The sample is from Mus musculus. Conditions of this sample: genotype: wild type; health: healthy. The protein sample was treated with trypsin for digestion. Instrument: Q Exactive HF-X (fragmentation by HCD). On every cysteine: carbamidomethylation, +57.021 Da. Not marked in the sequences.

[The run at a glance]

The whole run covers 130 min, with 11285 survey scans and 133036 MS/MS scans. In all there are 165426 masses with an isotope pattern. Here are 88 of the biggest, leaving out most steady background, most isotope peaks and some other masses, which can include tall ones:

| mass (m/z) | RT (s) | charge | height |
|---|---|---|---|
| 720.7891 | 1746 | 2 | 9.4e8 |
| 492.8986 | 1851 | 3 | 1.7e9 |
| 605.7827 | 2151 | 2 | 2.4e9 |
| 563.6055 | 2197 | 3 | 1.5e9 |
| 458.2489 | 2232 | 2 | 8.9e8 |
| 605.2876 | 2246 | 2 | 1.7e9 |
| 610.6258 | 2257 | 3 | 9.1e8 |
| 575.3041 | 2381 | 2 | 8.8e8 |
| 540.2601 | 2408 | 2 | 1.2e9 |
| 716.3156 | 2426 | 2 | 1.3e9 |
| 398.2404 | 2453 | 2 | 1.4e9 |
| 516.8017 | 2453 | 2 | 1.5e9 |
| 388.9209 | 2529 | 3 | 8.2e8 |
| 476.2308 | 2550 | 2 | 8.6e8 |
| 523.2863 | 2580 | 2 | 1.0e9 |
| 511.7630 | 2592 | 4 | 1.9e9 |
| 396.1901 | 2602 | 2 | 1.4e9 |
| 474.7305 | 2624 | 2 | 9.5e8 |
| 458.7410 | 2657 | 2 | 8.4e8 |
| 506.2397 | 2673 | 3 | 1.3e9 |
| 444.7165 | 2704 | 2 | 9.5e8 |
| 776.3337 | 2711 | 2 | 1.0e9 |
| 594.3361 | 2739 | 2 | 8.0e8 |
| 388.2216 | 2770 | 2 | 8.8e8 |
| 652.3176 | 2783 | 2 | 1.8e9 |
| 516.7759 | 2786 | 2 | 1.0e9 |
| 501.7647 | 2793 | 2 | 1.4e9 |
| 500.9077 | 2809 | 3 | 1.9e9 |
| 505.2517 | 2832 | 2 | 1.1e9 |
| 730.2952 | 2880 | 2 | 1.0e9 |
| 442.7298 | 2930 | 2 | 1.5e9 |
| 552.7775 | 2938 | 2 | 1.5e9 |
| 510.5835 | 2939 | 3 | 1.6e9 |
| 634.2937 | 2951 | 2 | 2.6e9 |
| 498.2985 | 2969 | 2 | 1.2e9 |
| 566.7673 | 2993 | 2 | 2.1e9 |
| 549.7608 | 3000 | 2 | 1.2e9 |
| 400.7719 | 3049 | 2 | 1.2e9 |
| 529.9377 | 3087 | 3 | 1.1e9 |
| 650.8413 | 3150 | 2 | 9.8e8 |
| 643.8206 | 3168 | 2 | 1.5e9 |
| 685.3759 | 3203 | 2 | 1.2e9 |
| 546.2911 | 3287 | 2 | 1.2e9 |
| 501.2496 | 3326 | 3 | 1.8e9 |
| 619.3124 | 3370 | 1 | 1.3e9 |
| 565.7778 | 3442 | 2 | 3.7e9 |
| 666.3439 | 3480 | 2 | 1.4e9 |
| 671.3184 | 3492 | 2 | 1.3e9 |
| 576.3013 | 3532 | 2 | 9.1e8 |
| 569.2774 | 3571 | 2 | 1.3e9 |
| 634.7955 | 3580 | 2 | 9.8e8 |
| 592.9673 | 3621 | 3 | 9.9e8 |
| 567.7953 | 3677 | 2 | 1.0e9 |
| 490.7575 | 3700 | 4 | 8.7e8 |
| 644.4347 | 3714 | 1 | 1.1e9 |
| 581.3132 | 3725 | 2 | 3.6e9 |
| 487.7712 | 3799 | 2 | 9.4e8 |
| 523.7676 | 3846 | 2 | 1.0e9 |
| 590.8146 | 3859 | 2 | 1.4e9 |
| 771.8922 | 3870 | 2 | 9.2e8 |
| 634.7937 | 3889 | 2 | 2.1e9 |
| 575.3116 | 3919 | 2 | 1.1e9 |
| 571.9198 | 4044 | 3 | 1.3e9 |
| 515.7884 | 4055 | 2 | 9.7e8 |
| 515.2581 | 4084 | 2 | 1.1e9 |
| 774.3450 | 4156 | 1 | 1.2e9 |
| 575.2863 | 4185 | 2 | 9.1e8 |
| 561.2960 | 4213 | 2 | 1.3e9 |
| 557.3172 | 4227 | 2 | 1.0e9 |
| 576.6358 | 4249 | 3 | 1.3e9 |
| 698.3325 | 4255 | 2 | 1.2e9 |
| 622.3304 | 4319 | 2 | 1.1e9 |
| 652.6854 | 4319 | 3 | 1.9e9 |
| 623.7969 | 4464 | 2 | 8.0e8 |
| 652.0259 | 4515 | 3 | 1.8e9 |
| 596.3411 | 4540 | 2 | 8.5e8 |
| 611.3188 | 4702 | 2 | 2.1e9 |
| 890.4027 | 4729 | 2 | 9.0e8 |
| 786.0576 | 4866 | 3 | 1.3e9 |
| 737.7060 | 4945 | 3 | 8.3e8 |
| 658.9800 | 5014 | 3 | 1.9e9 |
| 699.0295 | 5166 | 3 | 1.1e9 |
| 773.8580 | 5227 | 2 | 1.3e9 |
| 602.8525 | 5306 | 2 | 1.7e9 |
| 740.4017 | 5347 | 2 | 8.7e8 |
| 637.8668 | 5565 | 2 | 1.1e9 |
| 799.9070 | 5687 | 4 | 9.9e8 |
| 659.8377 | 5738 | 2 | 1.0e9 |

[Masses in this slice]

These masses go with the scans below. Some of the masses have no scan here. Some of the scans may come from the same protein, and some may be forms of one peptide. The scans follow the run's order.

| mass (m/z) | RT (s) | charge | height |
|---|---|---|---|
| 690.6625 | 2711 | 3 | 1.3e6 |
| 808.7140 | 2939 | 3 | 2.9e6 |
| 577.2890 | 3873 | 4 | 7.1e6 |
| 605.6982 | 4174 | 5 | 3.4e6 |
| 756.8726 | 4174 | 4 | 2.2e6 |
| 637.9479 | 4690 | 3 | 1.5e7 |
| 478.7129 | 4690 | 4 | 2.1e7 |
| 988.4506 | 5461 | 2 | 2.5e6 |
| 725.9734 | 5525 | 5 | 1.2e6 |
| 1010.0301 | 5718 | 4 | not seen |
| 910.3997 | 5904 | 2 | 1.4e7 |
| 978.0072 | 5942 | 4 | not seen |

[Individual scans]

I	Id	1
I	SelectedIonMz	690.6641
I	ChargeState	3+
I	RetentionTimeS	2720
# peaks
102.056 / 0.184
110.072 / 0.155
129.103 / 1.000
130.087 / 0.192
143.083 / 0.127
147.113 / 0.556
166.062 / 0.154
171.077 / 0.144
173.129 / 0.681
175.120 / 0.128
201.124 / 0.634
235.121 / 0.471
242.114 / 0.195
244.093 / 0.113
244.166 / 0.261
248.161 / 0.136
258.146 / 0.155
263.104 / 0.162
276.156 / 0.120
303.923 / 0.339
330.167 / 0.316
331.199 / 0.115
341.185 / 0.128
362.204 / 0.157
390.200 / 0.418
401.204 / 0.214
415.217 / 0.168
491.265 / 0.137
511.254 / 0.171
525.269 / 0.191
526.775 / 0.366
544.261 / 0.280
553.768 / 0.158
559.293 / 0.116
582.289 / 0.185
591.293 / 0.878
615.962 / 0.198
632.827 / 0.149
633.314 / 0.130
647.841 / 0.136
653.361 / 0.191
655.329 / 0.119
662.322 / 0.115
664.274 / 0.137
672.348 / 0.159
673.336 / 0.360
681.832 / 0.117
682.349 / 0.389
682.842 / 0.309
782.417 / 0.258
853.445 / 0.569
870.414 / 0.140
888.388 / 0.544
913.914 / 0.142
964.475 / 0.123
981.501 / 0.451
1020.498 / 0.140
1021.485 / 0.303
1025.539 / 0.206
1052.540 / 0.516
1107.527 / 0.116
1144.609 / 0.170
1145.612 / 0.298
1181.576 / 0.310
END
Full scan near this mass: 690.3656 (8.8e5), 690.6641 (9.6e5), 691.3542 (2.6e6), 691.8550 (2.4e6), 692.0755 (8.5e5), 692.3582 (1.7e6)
Explained peaks: 102.056 -> imm. E, 110.072 -> imm. H, 129.103 -> y(1)-H2O, 130.087 -> y(1)-NH3, 147.113 -> y(1), 244.166 -> y(2), 331.199 -> y(3), 615.962 -> y(16) 3+, 870.414 -> y(7), 888.388 -> b(8), 913.914 -> b(16) 2+
Leading candidate: [-17.0265]-QLPAHDQDPSKCHELSPK, probability 90%
Protein: Testin (Tes, P47226)

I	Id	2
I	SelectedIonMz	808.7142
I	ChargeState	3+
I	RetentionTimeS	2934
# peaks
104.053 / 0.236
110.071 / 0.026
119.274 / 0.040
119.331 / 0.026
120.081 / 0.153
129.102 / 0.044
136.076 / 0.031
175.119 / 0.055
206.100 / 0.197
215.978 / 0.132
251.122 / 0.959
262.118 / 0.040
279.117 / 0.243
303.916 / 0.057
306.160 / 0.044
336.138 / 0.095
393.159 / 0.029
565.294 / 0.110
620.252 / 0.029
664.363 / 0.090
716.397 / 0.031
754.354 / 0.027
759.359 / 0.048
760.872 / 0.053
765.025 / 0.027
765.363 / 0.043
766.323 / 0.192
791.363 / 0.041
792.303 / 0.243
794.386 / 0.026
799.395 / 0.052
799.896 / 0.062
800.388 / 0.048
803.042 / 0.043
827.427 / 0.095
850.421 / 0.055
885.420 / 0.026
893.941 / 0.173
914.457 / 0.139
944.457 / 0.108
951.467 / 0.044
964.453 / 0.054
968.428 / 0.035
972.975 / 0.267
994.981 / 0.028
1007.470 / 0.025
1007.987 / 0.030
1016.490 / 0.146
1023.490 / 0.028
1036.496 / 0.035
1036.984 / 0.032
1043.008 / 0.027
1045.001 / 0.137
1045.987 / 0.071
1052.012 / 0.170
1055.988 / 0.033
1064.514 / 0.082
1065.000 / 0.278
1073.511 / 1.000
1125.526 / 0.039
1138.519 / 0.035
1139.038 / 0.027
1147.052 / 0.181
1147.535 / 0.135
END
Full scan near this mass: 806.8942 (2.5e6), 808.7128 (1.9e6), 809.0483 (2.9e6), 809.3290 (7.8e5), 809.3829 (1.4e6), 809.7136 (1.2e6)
Explained peaks: 104.053 -> imm. M, 120.081 -> imm. F, 136.076 -> imm. Y, 175.119 -> y(1), 251.122 -> a(2), 262.118 -> int(FGG), 279.117 -> b(2), 336.138 -> b(3), 393.159 -> b(4), 565.294 -> y(5), 620.252 -> b(7)-H2O, 664.363 -> y(6), 803.042 -> precursor-NH3 3+, 827.427 -> y(7), 850.421 -> y(15) 2+, 885.420 -> y(16)-NH3 2+, 893.941 -> y(16) 2+, 914.457 -> y(8), 944.457 -> y(17) 2+, 964.453 -> y(18)-NH3 2+, 968.428 -> b(10), 972.975 -> y(18) 2+, 1016.490 -> y(19) 2+, 1036.496 -> y(20)-NH3 2+, 1045.001 -> y(20) 2+, 1064.514 -> y(21)-H2O 2+, 1065.000 -> y(21)-NH3 2+, 1073.511 -> y(21) 2+, 1147.052 -> y(22) 2+
Leading candidate: MFGGSGTSSRPSSNR[+0.9840]SYVTTSTR, probability 75% / MFGGSGTSSRPSSN[+0.9840]RSYVTTSTR, probability 20%
Localization is not certain.
Protein: Vimentin (Vim, P20152)

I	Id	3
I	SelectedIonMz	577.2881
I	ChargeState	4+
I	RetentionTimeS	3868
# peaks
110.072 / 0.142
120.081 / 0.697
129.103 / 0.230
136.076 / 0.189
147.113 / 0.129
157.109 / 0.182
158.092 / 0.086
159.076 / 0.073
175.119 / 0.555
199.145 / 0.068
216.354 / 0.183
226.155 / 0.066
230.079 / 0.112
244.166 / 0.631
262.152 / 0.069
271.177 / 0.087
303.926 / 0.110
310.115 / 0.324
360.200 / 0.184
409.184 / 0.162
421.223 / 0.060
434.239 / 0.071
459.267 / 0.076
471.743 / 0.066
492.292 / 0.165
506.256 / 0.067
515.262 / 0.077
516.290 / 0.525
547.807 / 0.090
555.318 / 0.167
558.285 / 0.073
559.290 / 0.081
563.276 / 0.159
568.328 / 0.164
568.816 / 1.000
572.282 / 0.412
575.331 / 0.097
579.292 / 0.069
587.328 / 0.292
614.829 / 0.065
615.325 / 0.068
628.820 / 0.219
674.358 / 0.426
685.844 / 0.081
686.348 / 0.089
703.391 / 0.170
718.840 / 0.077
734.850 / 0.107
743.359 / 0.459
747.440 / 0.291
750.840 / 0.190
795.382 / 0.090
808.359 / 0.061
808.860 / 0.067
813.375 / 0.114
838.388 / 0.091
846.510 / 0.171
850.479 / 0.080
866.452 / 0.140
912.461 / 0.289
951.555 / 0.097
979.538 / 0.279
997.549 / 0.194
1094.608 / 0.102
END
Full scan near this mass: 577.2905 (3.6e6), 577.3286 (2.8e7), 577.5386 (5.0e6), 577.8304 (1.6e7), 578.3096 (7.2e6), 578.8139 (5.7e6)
Explained peaks: 110.072 -> imm. H, 120.081 -> imm. F, 157.109 -> y(1)-H2O, 158.092 -> y(1)-NH3, 175.119 -> y(1), 360.200 -> y(3), 421.223 -> b(7) 2+, 459.267 -> y(4), 471.743 -> b(8) 2+, 506.256 -> b(9)-H2O 2+, 515.262 -> b(9) 2+, 516.290 -> y(5), 563.276 -> b(10)-H2O 2+, 572.282 -> b(10) 2+, 575.331 -> b(5), 587.328 -> y(6), 628.820 -> b(11) 2+, 674.358 -> y(7), 685.844 -> b(12) 2+, 686.348 -> b(12) 2+ iso1, 734.850 -> b(13)-NH3 2+, 743.359 -> b(13) 2+
Leading candidate: RLTGFHETSNINDFSAGVANR, probability 99%
Protein: Glutamine synthetase (Glul, P15105)
Probably mixed in: RFTGLQYLR, 2+, precursor 577.33. Ions: 703.391 -> b(6), 850.479 -> y(7), 866.452 -> b(7), 979.538 -> b(8), 997.549 -> y(8)

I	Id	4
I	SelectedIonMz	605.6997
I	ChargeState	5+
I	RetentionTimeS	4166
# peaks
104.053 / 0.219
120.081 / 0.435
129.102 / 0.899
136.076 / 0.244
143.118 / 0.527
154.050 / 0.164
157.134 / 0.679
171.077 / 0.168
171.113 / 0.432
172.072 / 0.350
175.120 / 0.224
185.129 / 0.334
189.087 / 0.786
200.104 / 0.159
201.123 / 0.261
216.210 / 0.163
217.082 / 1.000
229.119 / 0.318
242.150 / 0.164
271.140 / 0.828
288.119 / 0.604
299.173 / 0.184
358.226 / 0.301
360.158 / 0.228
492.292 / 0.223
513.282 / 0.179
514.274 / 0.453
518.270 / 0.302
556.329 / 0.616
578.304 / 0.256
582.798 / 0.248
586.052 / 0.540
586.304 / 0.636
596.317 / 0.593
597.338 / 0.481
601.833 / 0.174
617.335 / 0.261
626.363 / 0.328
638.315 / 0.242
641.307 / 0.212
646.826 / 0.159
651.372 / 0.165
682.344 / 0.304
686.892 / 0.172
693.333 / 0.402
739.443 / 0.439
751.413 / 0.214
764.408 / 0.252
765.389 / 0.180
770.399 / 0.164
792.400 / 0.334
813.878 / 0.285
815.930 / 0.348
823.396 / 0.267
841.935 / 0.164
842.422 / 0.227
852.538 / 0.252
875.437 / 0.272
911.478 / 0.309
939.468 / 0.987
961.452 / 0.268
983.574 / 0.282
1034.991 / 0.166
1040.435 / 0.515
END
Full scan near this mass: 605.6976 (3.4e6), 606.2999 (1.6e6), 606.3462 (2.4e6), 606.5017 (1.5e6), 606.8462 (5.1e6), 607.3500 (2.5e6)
Explained peaks: 104.053 -> imm. M, 120.081 -> imm. F, 175.120 -> y(1), 189.087 -> a(2), 217.082 -> b(2), 242.150 -> int(ALG), 288.119 -> b(3), 514.274 -> y(5), 582.798 -> y(11) 2+, 638.315 -> y(12)-NH3 2+, 641.307 -> y(18) 3+, 646.826 -> y(12) 2+, 682.344 -> y(13) 2+, 823.396 -> y(23) 3+, 875.437 -> y(25) 3+, 961.452 -> y(18) 2+, 1034.991 -> y(19) 2+
Leading candidate: SEALGVGDVKFPSEMNAQGDKVHNPAGNR, probability 90%
Protein: a variant or close relative of Testin (Tes, P47226)
Probably mixed in: EVMILITGAHK, 2+, precursor 606.35. Ions: 229.119 -> b(2), 360.158 -> b(3), 513.282 -> y(5), 626.363 -> y(6), 739.443 -> y(7), 983.574 -> y(9)

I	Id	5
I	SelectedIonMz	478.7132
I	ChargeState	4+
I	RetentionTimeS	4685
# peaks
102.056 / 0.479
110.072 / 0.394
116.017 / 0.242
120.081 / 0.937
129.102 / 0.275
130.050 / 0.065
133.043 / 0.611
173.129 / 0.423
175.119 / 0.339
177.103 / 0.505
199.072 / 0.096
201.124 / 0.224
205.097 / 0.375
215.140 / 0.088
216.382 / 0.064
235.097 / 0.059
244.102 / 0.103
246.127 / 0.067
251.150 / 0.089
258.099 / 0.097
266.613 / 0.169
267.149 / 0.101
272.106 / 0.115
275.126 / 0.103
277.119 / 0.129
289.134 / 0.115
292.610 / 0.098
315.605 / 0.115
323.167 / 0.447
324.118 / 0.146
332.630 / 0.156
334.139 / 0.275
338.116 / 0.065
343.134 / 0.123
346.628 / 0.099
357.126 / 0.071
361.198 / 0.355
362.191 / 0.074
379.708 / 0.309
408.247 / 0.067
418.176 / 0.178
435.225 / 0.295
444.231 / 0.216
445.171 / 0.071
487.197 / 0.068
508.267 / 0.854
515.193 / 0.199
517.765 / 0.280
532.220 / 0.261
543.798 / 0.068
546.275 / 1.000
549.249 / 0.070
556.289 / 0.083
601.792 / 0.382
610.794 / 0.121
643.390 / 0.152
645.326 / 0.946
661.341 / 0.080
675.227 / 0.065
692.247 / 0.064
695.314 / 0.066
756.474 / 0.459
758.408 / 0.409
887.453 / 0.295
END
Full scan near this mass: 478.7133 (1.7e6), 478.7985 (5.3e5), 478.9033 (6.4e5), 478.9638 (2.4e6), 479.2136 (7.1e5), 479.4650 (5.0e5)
Explained peaks: 102.056 -> imm. E, 110.072 -> imm. H, 120.081 -> imm. F, 133.043 -> a(1), 175.119 -> y(1), 177.103 -> int(GF-CO), 205.097 -> int(GF), 246.127 -> y(3)-NH3 2+, 251.150 -> int(LH), 258.099 -> b(4)-NH3 2+, 266.613 -> b(4) 2+, 272.106 -> b(2)-NH3, 277.119 -> int(FE), 289.134 -> b(2), 323.167 -> y(4) 2+, 334.139 -> int(EGF), 338.116 -> b(5)-NH3 2+, 346.628 -> b(5) 2+, 361.198 -> y(2), 379.708 -> y(5) 2+, 418.176 -> b(3), 435.225 -> y(6)-H2O 2+, 444.231 -> y(6) 2+, 508.267 -> y(3), 515.193 -> b(4)-NH3, 517.765 -> y(7) 2+, 532.220 -> b(4), 546.275 -> y(8) 2+, 601.792 -> y(9)-H2O 2+, 610.794 -> y(9) 2+, 645.326 -> y(4), 675.227 -> b(5)-NH3, 692.247 -> b(5), 758.408 -> y(5), 887.453 -> y(6)
Leading candidate: CKENCEGFELHFWR, probability 99%
Protein: a variant or close relative of Testin (Tes, P47226)

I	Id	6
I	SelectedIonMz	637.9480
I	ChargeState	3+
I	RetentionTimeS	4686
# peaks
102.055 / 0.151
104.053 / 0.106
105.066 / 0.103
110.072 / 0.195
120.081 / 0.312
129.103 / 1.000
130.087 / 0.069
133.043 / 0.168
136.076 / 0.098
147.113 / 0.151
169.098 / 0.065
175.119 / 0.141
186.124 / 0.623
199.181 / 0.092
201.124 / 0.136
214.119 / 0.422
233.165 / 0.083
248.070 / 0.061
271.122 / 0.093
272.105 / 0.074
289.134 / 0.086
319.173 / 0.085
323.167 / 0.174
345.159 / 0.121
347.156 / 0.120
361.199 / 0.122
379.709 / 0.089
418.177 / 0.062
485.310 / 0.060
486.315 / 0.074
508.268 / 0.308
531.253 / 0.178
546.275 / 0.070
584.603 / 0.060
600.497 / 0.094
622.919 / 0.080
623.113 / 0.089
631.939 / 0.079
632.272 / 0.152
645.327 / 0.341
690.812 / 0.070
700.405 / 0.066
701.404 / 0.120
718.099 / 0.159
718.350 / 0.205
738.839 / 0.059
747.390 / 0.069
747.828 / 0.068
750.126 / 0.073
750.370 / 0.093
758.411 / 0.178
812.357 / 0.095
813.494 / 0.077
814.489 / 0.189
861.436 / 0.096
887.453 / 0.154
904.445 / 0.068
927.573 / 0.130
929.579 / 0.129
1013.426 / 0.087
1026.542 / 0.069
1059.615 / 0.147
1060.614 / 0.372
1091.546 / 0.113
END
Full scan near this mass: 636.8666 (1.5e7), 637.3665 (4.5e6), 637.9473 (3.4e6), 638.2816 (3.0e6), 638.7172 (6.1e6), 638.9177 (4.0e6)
Same neutral mass as scan 5, in a different charge state and at about the same time. Shared peaks include scan 5's y(2), y(3), y(4), y(4) 2+, y(5), y(5) 2+, y(6) and y(8) 2+.
Explained peaks: 102.055 -> imm. E, 110.072 -> imm. H, 120.081 -> imm. F, 133.043 -> a(1), 175.119 -> y(1), 271.122 -> b(2)-H2O, 272.105 -> b(2)-NH3, 289.134 -> b(2), 323.167 -> y(4) 2+, 361.199 -> y(2), 379.709 -> y(5) 2+, 418.177 -> b(3), 508.268 -> y(3), 546.275 -> y(8) 2+, 584.603 -> y(13) 3+, 631.939 -> precursor-H2O 3+, 632.272 -> precursor-NH3 3+, 645.327 -> y(4), 690.812 -> y(10) 2+, 747.828 -> y(11) 2+, 758.411 -> y(5), 812.357 -> y(12) 2+, 887.453 -> y(6), 1091.546 -> y(8)
Leading candidate: CKENCEGFELHFWR, probability 99%
Protein: a variant or close relative of Testin (Tes, P47226)

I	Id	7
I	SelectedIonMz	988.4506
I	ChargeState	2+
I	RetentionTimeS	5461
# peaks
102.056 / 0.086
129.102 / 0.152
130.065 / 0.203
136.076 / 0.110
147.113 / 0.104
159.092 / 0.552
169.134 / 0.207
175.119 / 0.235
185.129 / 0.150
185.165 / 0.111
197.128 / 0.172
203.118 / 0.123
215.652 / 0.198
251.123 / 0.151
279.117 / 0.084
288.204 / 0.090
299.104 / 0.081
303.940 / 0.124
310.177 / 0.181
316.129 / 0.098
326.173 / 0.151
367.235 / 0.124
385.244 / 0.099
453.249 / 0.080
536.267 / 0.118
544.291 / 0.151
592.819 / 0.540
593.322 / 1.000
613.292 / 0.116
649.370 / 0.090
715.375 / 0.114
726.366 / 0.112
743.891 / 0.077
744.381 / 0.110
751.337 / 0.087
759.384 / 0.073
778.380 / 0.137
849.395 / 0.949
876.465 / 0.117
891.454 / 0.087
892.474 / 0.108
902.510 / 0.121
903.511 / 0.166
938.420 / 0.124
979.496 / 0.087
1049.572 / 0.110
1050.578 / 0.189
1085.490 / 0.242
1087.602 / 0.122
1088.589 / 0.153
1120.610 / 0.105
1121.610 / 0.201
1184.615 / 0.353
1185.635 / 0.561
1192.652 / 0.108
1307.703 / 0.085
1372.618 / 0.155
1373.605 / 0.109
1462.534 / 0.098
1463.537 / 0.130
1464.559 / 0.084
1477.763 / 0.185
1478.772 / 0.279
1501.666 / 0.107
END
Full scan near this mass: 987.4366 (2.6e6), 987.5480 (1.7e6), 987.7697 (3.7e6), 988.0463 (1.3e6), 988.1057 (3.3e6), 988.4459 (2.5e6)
Explained peaks: 102.056 -> imm. E, 175.119 -> y(1), 251.123 -> a(2), 279.117 -> b(2), 751.337 -> y(12) 2+, 849.395 -> y(14) 2+, 938.420 -> y(7), 1085.490 -> y(8), 1372.618 -> y(11), 1501.666 -> y(12)
Leading candidate: FMPVEGMVFCSVECKR, probability 90%
Protein: Testin (Tes, P47226)
Probably mixed in: ALVTLGNNAAFSTNQAIIR, 2+, precursor 987.54. Ions: 185.129 -> b(2), 288.204 -> y(2), 385.244 -> b(4), 902.510 -> y(8), 1049.572 -> y(9), 1120.610 -> y(10)

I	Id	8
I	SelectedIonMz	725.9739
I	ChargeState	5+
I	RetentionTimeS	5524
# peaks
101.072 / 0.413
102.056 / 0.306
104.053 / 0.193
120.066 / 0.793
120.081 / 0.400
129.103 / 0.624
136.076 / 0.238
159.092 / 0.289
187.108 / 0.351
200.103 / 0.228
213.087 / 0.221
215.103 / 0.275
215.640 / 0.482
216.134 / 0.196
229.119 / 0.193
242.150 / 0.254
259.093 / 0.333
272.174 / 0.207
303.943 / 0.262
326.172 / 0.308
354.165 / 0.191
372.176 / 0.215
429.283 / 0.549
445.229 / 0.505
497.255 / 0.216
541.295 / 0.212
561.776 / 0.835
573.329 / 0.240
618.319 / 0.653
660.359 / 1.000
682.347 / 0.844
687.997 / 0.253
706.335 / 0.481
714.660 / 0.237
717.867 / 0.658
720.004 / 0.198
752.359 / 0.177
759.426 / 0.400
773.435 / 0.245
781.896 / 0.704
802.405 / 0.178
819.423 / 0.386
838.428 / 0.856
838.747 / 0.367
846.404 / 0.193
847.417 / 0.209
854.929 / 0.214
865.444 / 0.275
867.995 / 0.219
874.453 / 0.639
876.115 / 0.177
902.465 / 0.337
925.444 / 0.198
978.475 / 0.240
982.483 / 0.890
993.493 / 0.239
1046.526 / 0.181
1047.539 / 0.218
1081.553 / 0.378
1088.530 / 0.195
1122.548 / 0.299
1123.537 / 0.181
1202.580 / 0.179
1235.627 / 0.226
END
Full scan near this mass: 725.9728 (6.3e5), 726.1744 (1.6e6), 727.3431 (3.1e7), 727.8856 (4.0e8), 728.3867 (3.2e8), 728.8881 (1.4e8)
Explained peaks: 101.072 -> imm. Q, 102.056 -> y(1)-H2O, 120.066 -> y(1), 187.108 -> int(VS), 200.103 -> int(QA), 213.087 -> int(PD), 215.103 -> int(DV), 216.134 -> int(SK), 229.119 -> int(ID), 242.150 -> int(IQ), 259.093 -> int(EE), 326.172 -> int(PDL), 354.165 -> int(EEI-H2O), 372.176 -> int(EEI), 445.229 -> y(4), 497.255 -> b(8) 2+, 561.776 -> b(9) 2+, 573.329 -> y(5), 618.319 -> b(10) 2+, 660.359 -> y(6), 682.347 -> b(11) 2+, 717.867 -> b(12) 2+, 752.359 -> b(6), 759.426 -> y(7), 781.896 -> b(13) 2+, 865.444 -> b(7), 874.453 -> y(8), 902.465 -> b(15) 2+, 993.493 -> b(8), 1122.548 -> b(9), 1235.627 -> b(10)
Leading candidate: KLHDEEIQELQAQIQEQHVQIDVDVSKPDLT, probability 99%
Protein: Vimentin (Vim, P20152)

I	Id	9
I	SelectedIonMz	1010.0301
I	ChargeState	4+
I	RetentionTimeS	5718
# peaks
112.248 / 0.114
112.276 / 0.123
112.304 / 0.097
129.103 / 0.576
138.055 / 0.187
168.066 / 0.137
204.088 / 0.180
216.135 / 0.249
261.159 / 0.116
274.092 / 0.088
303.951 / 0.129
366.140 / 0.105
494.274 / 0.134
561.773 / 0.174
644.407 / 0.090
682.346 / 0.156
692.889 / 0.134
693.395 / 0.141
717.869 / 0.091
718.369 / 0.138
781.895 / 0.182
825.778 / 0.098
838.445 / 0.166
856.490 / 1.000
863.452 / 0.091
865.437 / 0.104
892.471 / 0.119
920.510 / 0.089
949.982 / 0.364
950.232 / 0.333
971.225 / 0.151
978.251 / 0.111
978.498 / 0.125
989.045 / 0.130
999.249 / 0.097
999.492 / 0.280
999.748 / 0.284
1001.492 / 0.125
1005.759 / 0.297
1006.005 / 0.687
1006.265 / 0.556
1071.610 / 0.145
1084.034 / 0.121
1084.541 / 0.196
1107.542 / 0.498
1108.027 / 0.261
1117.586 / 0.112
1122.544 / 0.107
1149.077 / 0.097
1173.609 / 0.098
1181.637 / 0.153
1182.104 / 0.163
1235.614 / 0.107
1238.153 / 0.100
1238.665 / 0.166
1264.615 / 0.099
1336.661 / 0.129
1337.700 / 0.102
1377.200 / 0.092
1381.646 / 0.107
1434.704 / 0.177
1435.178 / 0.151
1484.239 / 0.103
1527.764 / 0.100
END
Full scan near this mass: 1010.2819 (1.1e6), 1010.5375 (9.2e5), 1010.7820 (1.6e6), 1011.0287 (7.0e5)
Relative to scan 8, the neutral mass is about 411.26 Da heavier. Shared peaks include scan 8's b(7), b(9), b(9) 2+, b(10), b(11) 2+, b(12) 2+ and b(13) 2+. Moved by the same mass: scan 8's y(4) to 856.490 (y(8) here), y(6) to 1071.610 (y(10) here).
Explained peaks: 494.274 -> b(4), 561.773 -> b(9) 2+, 644.407 -> y(6), 682.346 -> b(11) 2+, 692.889 -> y(13) 2+, 693.395 -> y(13) 2+ iso1, 717.869 -> b(12) 2+, 718.369 -> b(12) 2+ iso1, 781.895 -> b(13) 2+, 825.778 -> y(22) 3+, 838.445 -> b(14) 2+, 856.490 -> y(8), 865.437 -> b(7), 920.510 -> y(17) 2+, 989.045 -> y(18) 2+, 1005.759 -> precursor-NH3 4+, 1006.005 -> precursor-NH3 4+ iso1, 1006.265 -> precursor-NH3 4+ iso2, 1071.610 -> y(10), 1117.586 -> y(20) 2+, 1122.544 -> b(9), 1149.077 -> b(19) 2+, 1181.637 -> y(21) 2+, 1235.614 -> b(10), 1238.153 -> y(22) 2+, 1238.665 -> y(22) 2+ iso1, 1337.700 -> y(24) 2+, 1434.704 -> b(12)
Leading candidate: KLHDEEIQELQAQIQEQHVQIDVDVSKPDLTAALR, probability 90%
Protein: Vimentin (Vim, P20152)

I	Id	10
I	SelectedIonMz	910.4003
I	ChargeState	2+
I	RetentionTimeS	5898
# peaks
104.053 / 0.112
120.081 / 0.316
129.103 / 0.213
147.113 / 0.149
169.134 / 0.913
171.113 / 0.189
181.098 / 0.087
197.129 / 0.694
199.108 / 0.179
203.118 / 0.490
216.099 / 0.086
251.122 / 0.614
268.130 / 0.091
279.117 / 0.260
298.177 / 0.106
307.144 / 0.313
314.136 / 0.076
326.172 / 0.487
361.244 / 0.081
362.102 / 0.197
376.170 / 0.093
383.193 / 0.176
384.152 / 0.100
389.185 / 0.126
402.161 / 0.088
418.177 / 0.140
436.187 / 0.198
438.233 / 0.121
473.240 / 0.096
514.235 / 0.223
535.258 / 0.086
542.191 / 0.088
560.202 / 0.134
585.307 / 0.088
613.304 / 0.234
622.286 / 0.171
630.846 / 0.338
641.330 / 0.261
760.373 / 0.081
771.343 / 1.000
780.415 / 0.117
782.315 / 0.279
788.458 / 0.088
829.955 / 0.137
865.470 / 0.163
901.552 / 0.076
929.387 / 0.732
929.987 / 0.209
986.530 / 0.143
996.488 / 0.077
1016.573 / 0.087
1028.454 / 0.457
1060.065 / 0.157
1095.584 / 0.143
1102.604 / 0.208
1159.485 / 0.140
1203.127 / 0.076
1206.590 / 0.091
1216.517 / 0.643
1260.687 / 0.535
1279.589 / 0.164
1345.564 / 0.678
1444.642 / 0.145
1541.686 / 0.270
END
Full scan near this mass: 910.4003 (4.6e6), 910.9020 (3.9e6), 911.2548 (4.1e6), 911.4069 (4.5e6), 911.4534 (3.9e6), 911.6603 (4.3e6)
Compared with scan 7, this peptide measures about 156.10 Da lighter. The peaks in common include that scan's b(2). Shifted by that mass, divided by the ion's charge: that scan's y(7) to 782.315 (y(6) here), y(8) to 929.387 (y(7) here), y(11) to 1216.517 (y(10) here), y(12) to 1345.564 (y(11) here), y(14) 2+ to 771.343 (y(13) 2+ here).
Explained peaks: 104.053 -> imm. M, 120.081 -> imm. F, 129.103 -> y(1)-H2O, 147.113 -> y(1), 169.134 -> int(PV-CO), 197.129 -> int(PV), 251.122 -> a(2), 279.117 -> b(2), 307.144 -> y(2), 326.172 -> int(PVE), 376.170 -> b(3), 383.193 -> int(PVEG), 418.177 -> y(3)-H2O, 436.187 -> y(3), 514.235 -> int(PVEGM), 535.258 -> y(4), 613.304 -> int(PVEGMV), 622.286 -> y(5), 771.343 -> y(13) 2+, 782.315 -> y(6), 929.387 -> y(7), 1028.454 -> y(8), 1159.485 -> y(9), 1216.517 -> y(10), 1345.564 -> y(11), 1444.642 -> y(12), 1541.686 -> y(13)
Leading candidate: FMPVEGMVFCSVECK, probability 99%
Protein: Testin (Tes, P47226)
Probably mixed in: MDDPTPFDIQAEVTLK, 2+, precursor 910.44. Ions: 361.244 -> y(3), 362.102 -> b(3), 560.202 -> b(5), 788.458 -> y(7), 1260.687 -> y(11)

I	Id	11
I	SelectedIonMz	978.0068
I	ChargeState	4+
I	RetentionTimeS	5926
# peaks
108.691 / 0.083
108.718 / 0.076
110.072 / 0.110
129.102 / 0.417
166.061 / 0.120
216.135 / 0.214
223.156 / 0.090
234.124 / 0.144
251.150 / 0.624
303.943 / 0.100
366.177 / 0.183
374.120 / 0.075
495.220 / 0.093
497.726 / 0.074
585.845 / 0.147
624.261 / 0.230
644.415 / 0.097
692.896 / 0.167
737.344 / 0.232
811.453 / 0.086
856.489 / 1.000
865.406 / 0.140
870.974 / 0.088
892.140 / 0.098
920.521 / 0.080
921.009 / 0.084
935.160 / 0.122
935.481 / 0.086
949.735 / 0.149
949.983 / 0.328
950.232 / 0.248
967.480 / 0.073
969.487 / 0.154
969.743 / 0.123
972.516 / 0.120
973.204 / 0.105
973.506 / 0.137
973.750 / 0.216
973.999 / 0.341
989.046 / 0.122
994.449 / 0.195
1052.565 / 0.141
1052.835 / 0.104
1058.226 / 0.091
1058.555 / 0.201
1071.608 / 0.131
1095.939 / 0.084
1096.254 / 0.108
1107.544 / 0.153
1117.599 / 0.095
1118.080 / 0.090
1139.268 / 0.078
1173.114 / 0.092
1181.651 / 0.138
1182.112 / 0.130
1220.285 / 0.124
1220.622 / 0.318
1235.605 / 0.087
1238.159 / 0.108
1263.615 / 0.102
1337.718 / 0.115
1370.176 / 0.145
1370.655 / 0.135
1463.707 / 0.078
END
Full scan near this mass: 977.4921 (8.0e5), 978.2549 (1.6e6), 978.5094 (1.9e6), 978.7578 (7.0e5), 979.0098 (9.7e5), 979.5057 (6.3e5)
Relative to scan 9, this peptide measures about 128.09 Da lighter. The peaks in common include that scan's y(8), y(10), y(13) 2+, y(17) 2+, y(18) 2+, y(20) 2+, y(22) 2+ and y(24) 2+. Shifted by that mass, divided by the ion's charge: that scan's b(4) to 366.177 (b(3) here), b(7) to 737.344 (b(6) here), b(9) to 994.449 (b(8) here), b(9) 2+ to 497.726 (b(8) 2+ here), b(10) to 1107.544 (b(9) here).
Explained peaks: 110.072 -> imm. H, 216.135 -> int(SK), 223.156 -> a(2), 251.150 -> b(2), 366.177 -> b(3), 374.120 -> int(DEE), 495.220 -> b(4), 497.726 -> b(8) 2+, 585.845 -> y(11) 2+, 624.261 -> b(5), 644.415 -> y(6), 692.896 -> y(13) 2+, 737.344 -> b(6), 856.489 -> y(8), 865.406 -> b(7), 870.974 -> y(16) 2+, 892.140 -> y(24) 3+, 920.521 -> y(17) 2+, 949.735 -> y(33) 4+, 949.983 -> y(33) 4+ iso1, 950.232 -> y(33) 4+ iso2, 972.516 -> y(26) 3+, 973.506 -> precursor-H2O 4+, 973.750 -> precursor-NH3 4+, 973.999 -> precursor-NH3 4+ iso1, 989.046 -> y(18) 2+, 994.449 -> b(8), 1058.226 -> y(28) 3+, 1058.555 -> y(28) 3+ iso1, 1071.608 -> y(10), 1095.939 -> y(29) 3+, 1107.544 -> b(9), 1117.599 -> y(20) 2+, 1173.114 -> y(21)-NH3 2+, 1220.285 -> y(32) 3+, 1220.622 -> y(32) 3+ iso1, 1235.605 -> b(10), 1238.159 -> y(22) 2+, 1337.718 -> y(24) 2+, 1370.176 -> b(23) 2+
Leading candidate: LHDEEIQELQAQIQEQHVQIDVDVSKPDLTAALR, probability 99%
Protein: Vimentin (Vim, P20152)

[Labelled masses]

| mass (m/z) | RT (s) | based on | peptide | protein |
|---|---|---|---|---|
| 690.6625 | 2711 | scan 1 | [-17.0265]-QLPAHDQDPSKCHELSPK | Tes |
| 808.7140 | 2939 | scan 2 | MFGGSGTSSRPSSNR[+0.9840]SYVTTSTR (site uncertain) | Vim |
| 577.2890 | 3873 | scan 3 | RLTGFHETSNINDFSAGVANR | Glul |
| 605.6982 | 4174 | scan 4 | SEALGVGDVKFPSEMNAQGDKVHNPAGNR | a variant or close relative of Tes |
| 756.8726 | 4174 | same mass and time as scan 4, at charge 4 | SEALGVGDVKFPSEMNAQGDKVHNPAGNR | a variant or close relative of Tes |
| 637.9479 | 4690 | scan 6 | CKENCEGFELHFWR | a variant or close relative of Tes |
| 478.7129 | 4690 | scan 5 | CKENCEGFELHFWR | a variant or close relative of Tes |
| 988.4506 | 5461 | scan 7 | FMPVEGMVFCSVECKR | Tes |
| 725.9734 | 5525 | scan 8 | KLHDEEIQELQAQIQEQHVQIDVDVSKPDLT | Vim |
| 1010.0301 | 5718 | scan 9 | KLHDEEIQELQAQIQEQHVQIDVDVSKPDLTAALR | Vim |
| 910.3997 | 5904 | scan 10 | FMPVEGMVFCSVECK | Tes |
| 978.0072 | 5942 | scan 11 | LHDEEIQELQAQIQEQHVQIDVDVSKPDLTAALR | Vim |

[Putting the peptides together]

- Scans 1, 4, 5, 6, 7 and 10: 5 peptides of Testin (Tes, P47226) or of its close relatives.
- Scans 2, 8, 9 and 11: 4 peptides of Vimentin (Vim, P20152). These scans cover residues 14-36 and 236-270 of its 466 residues.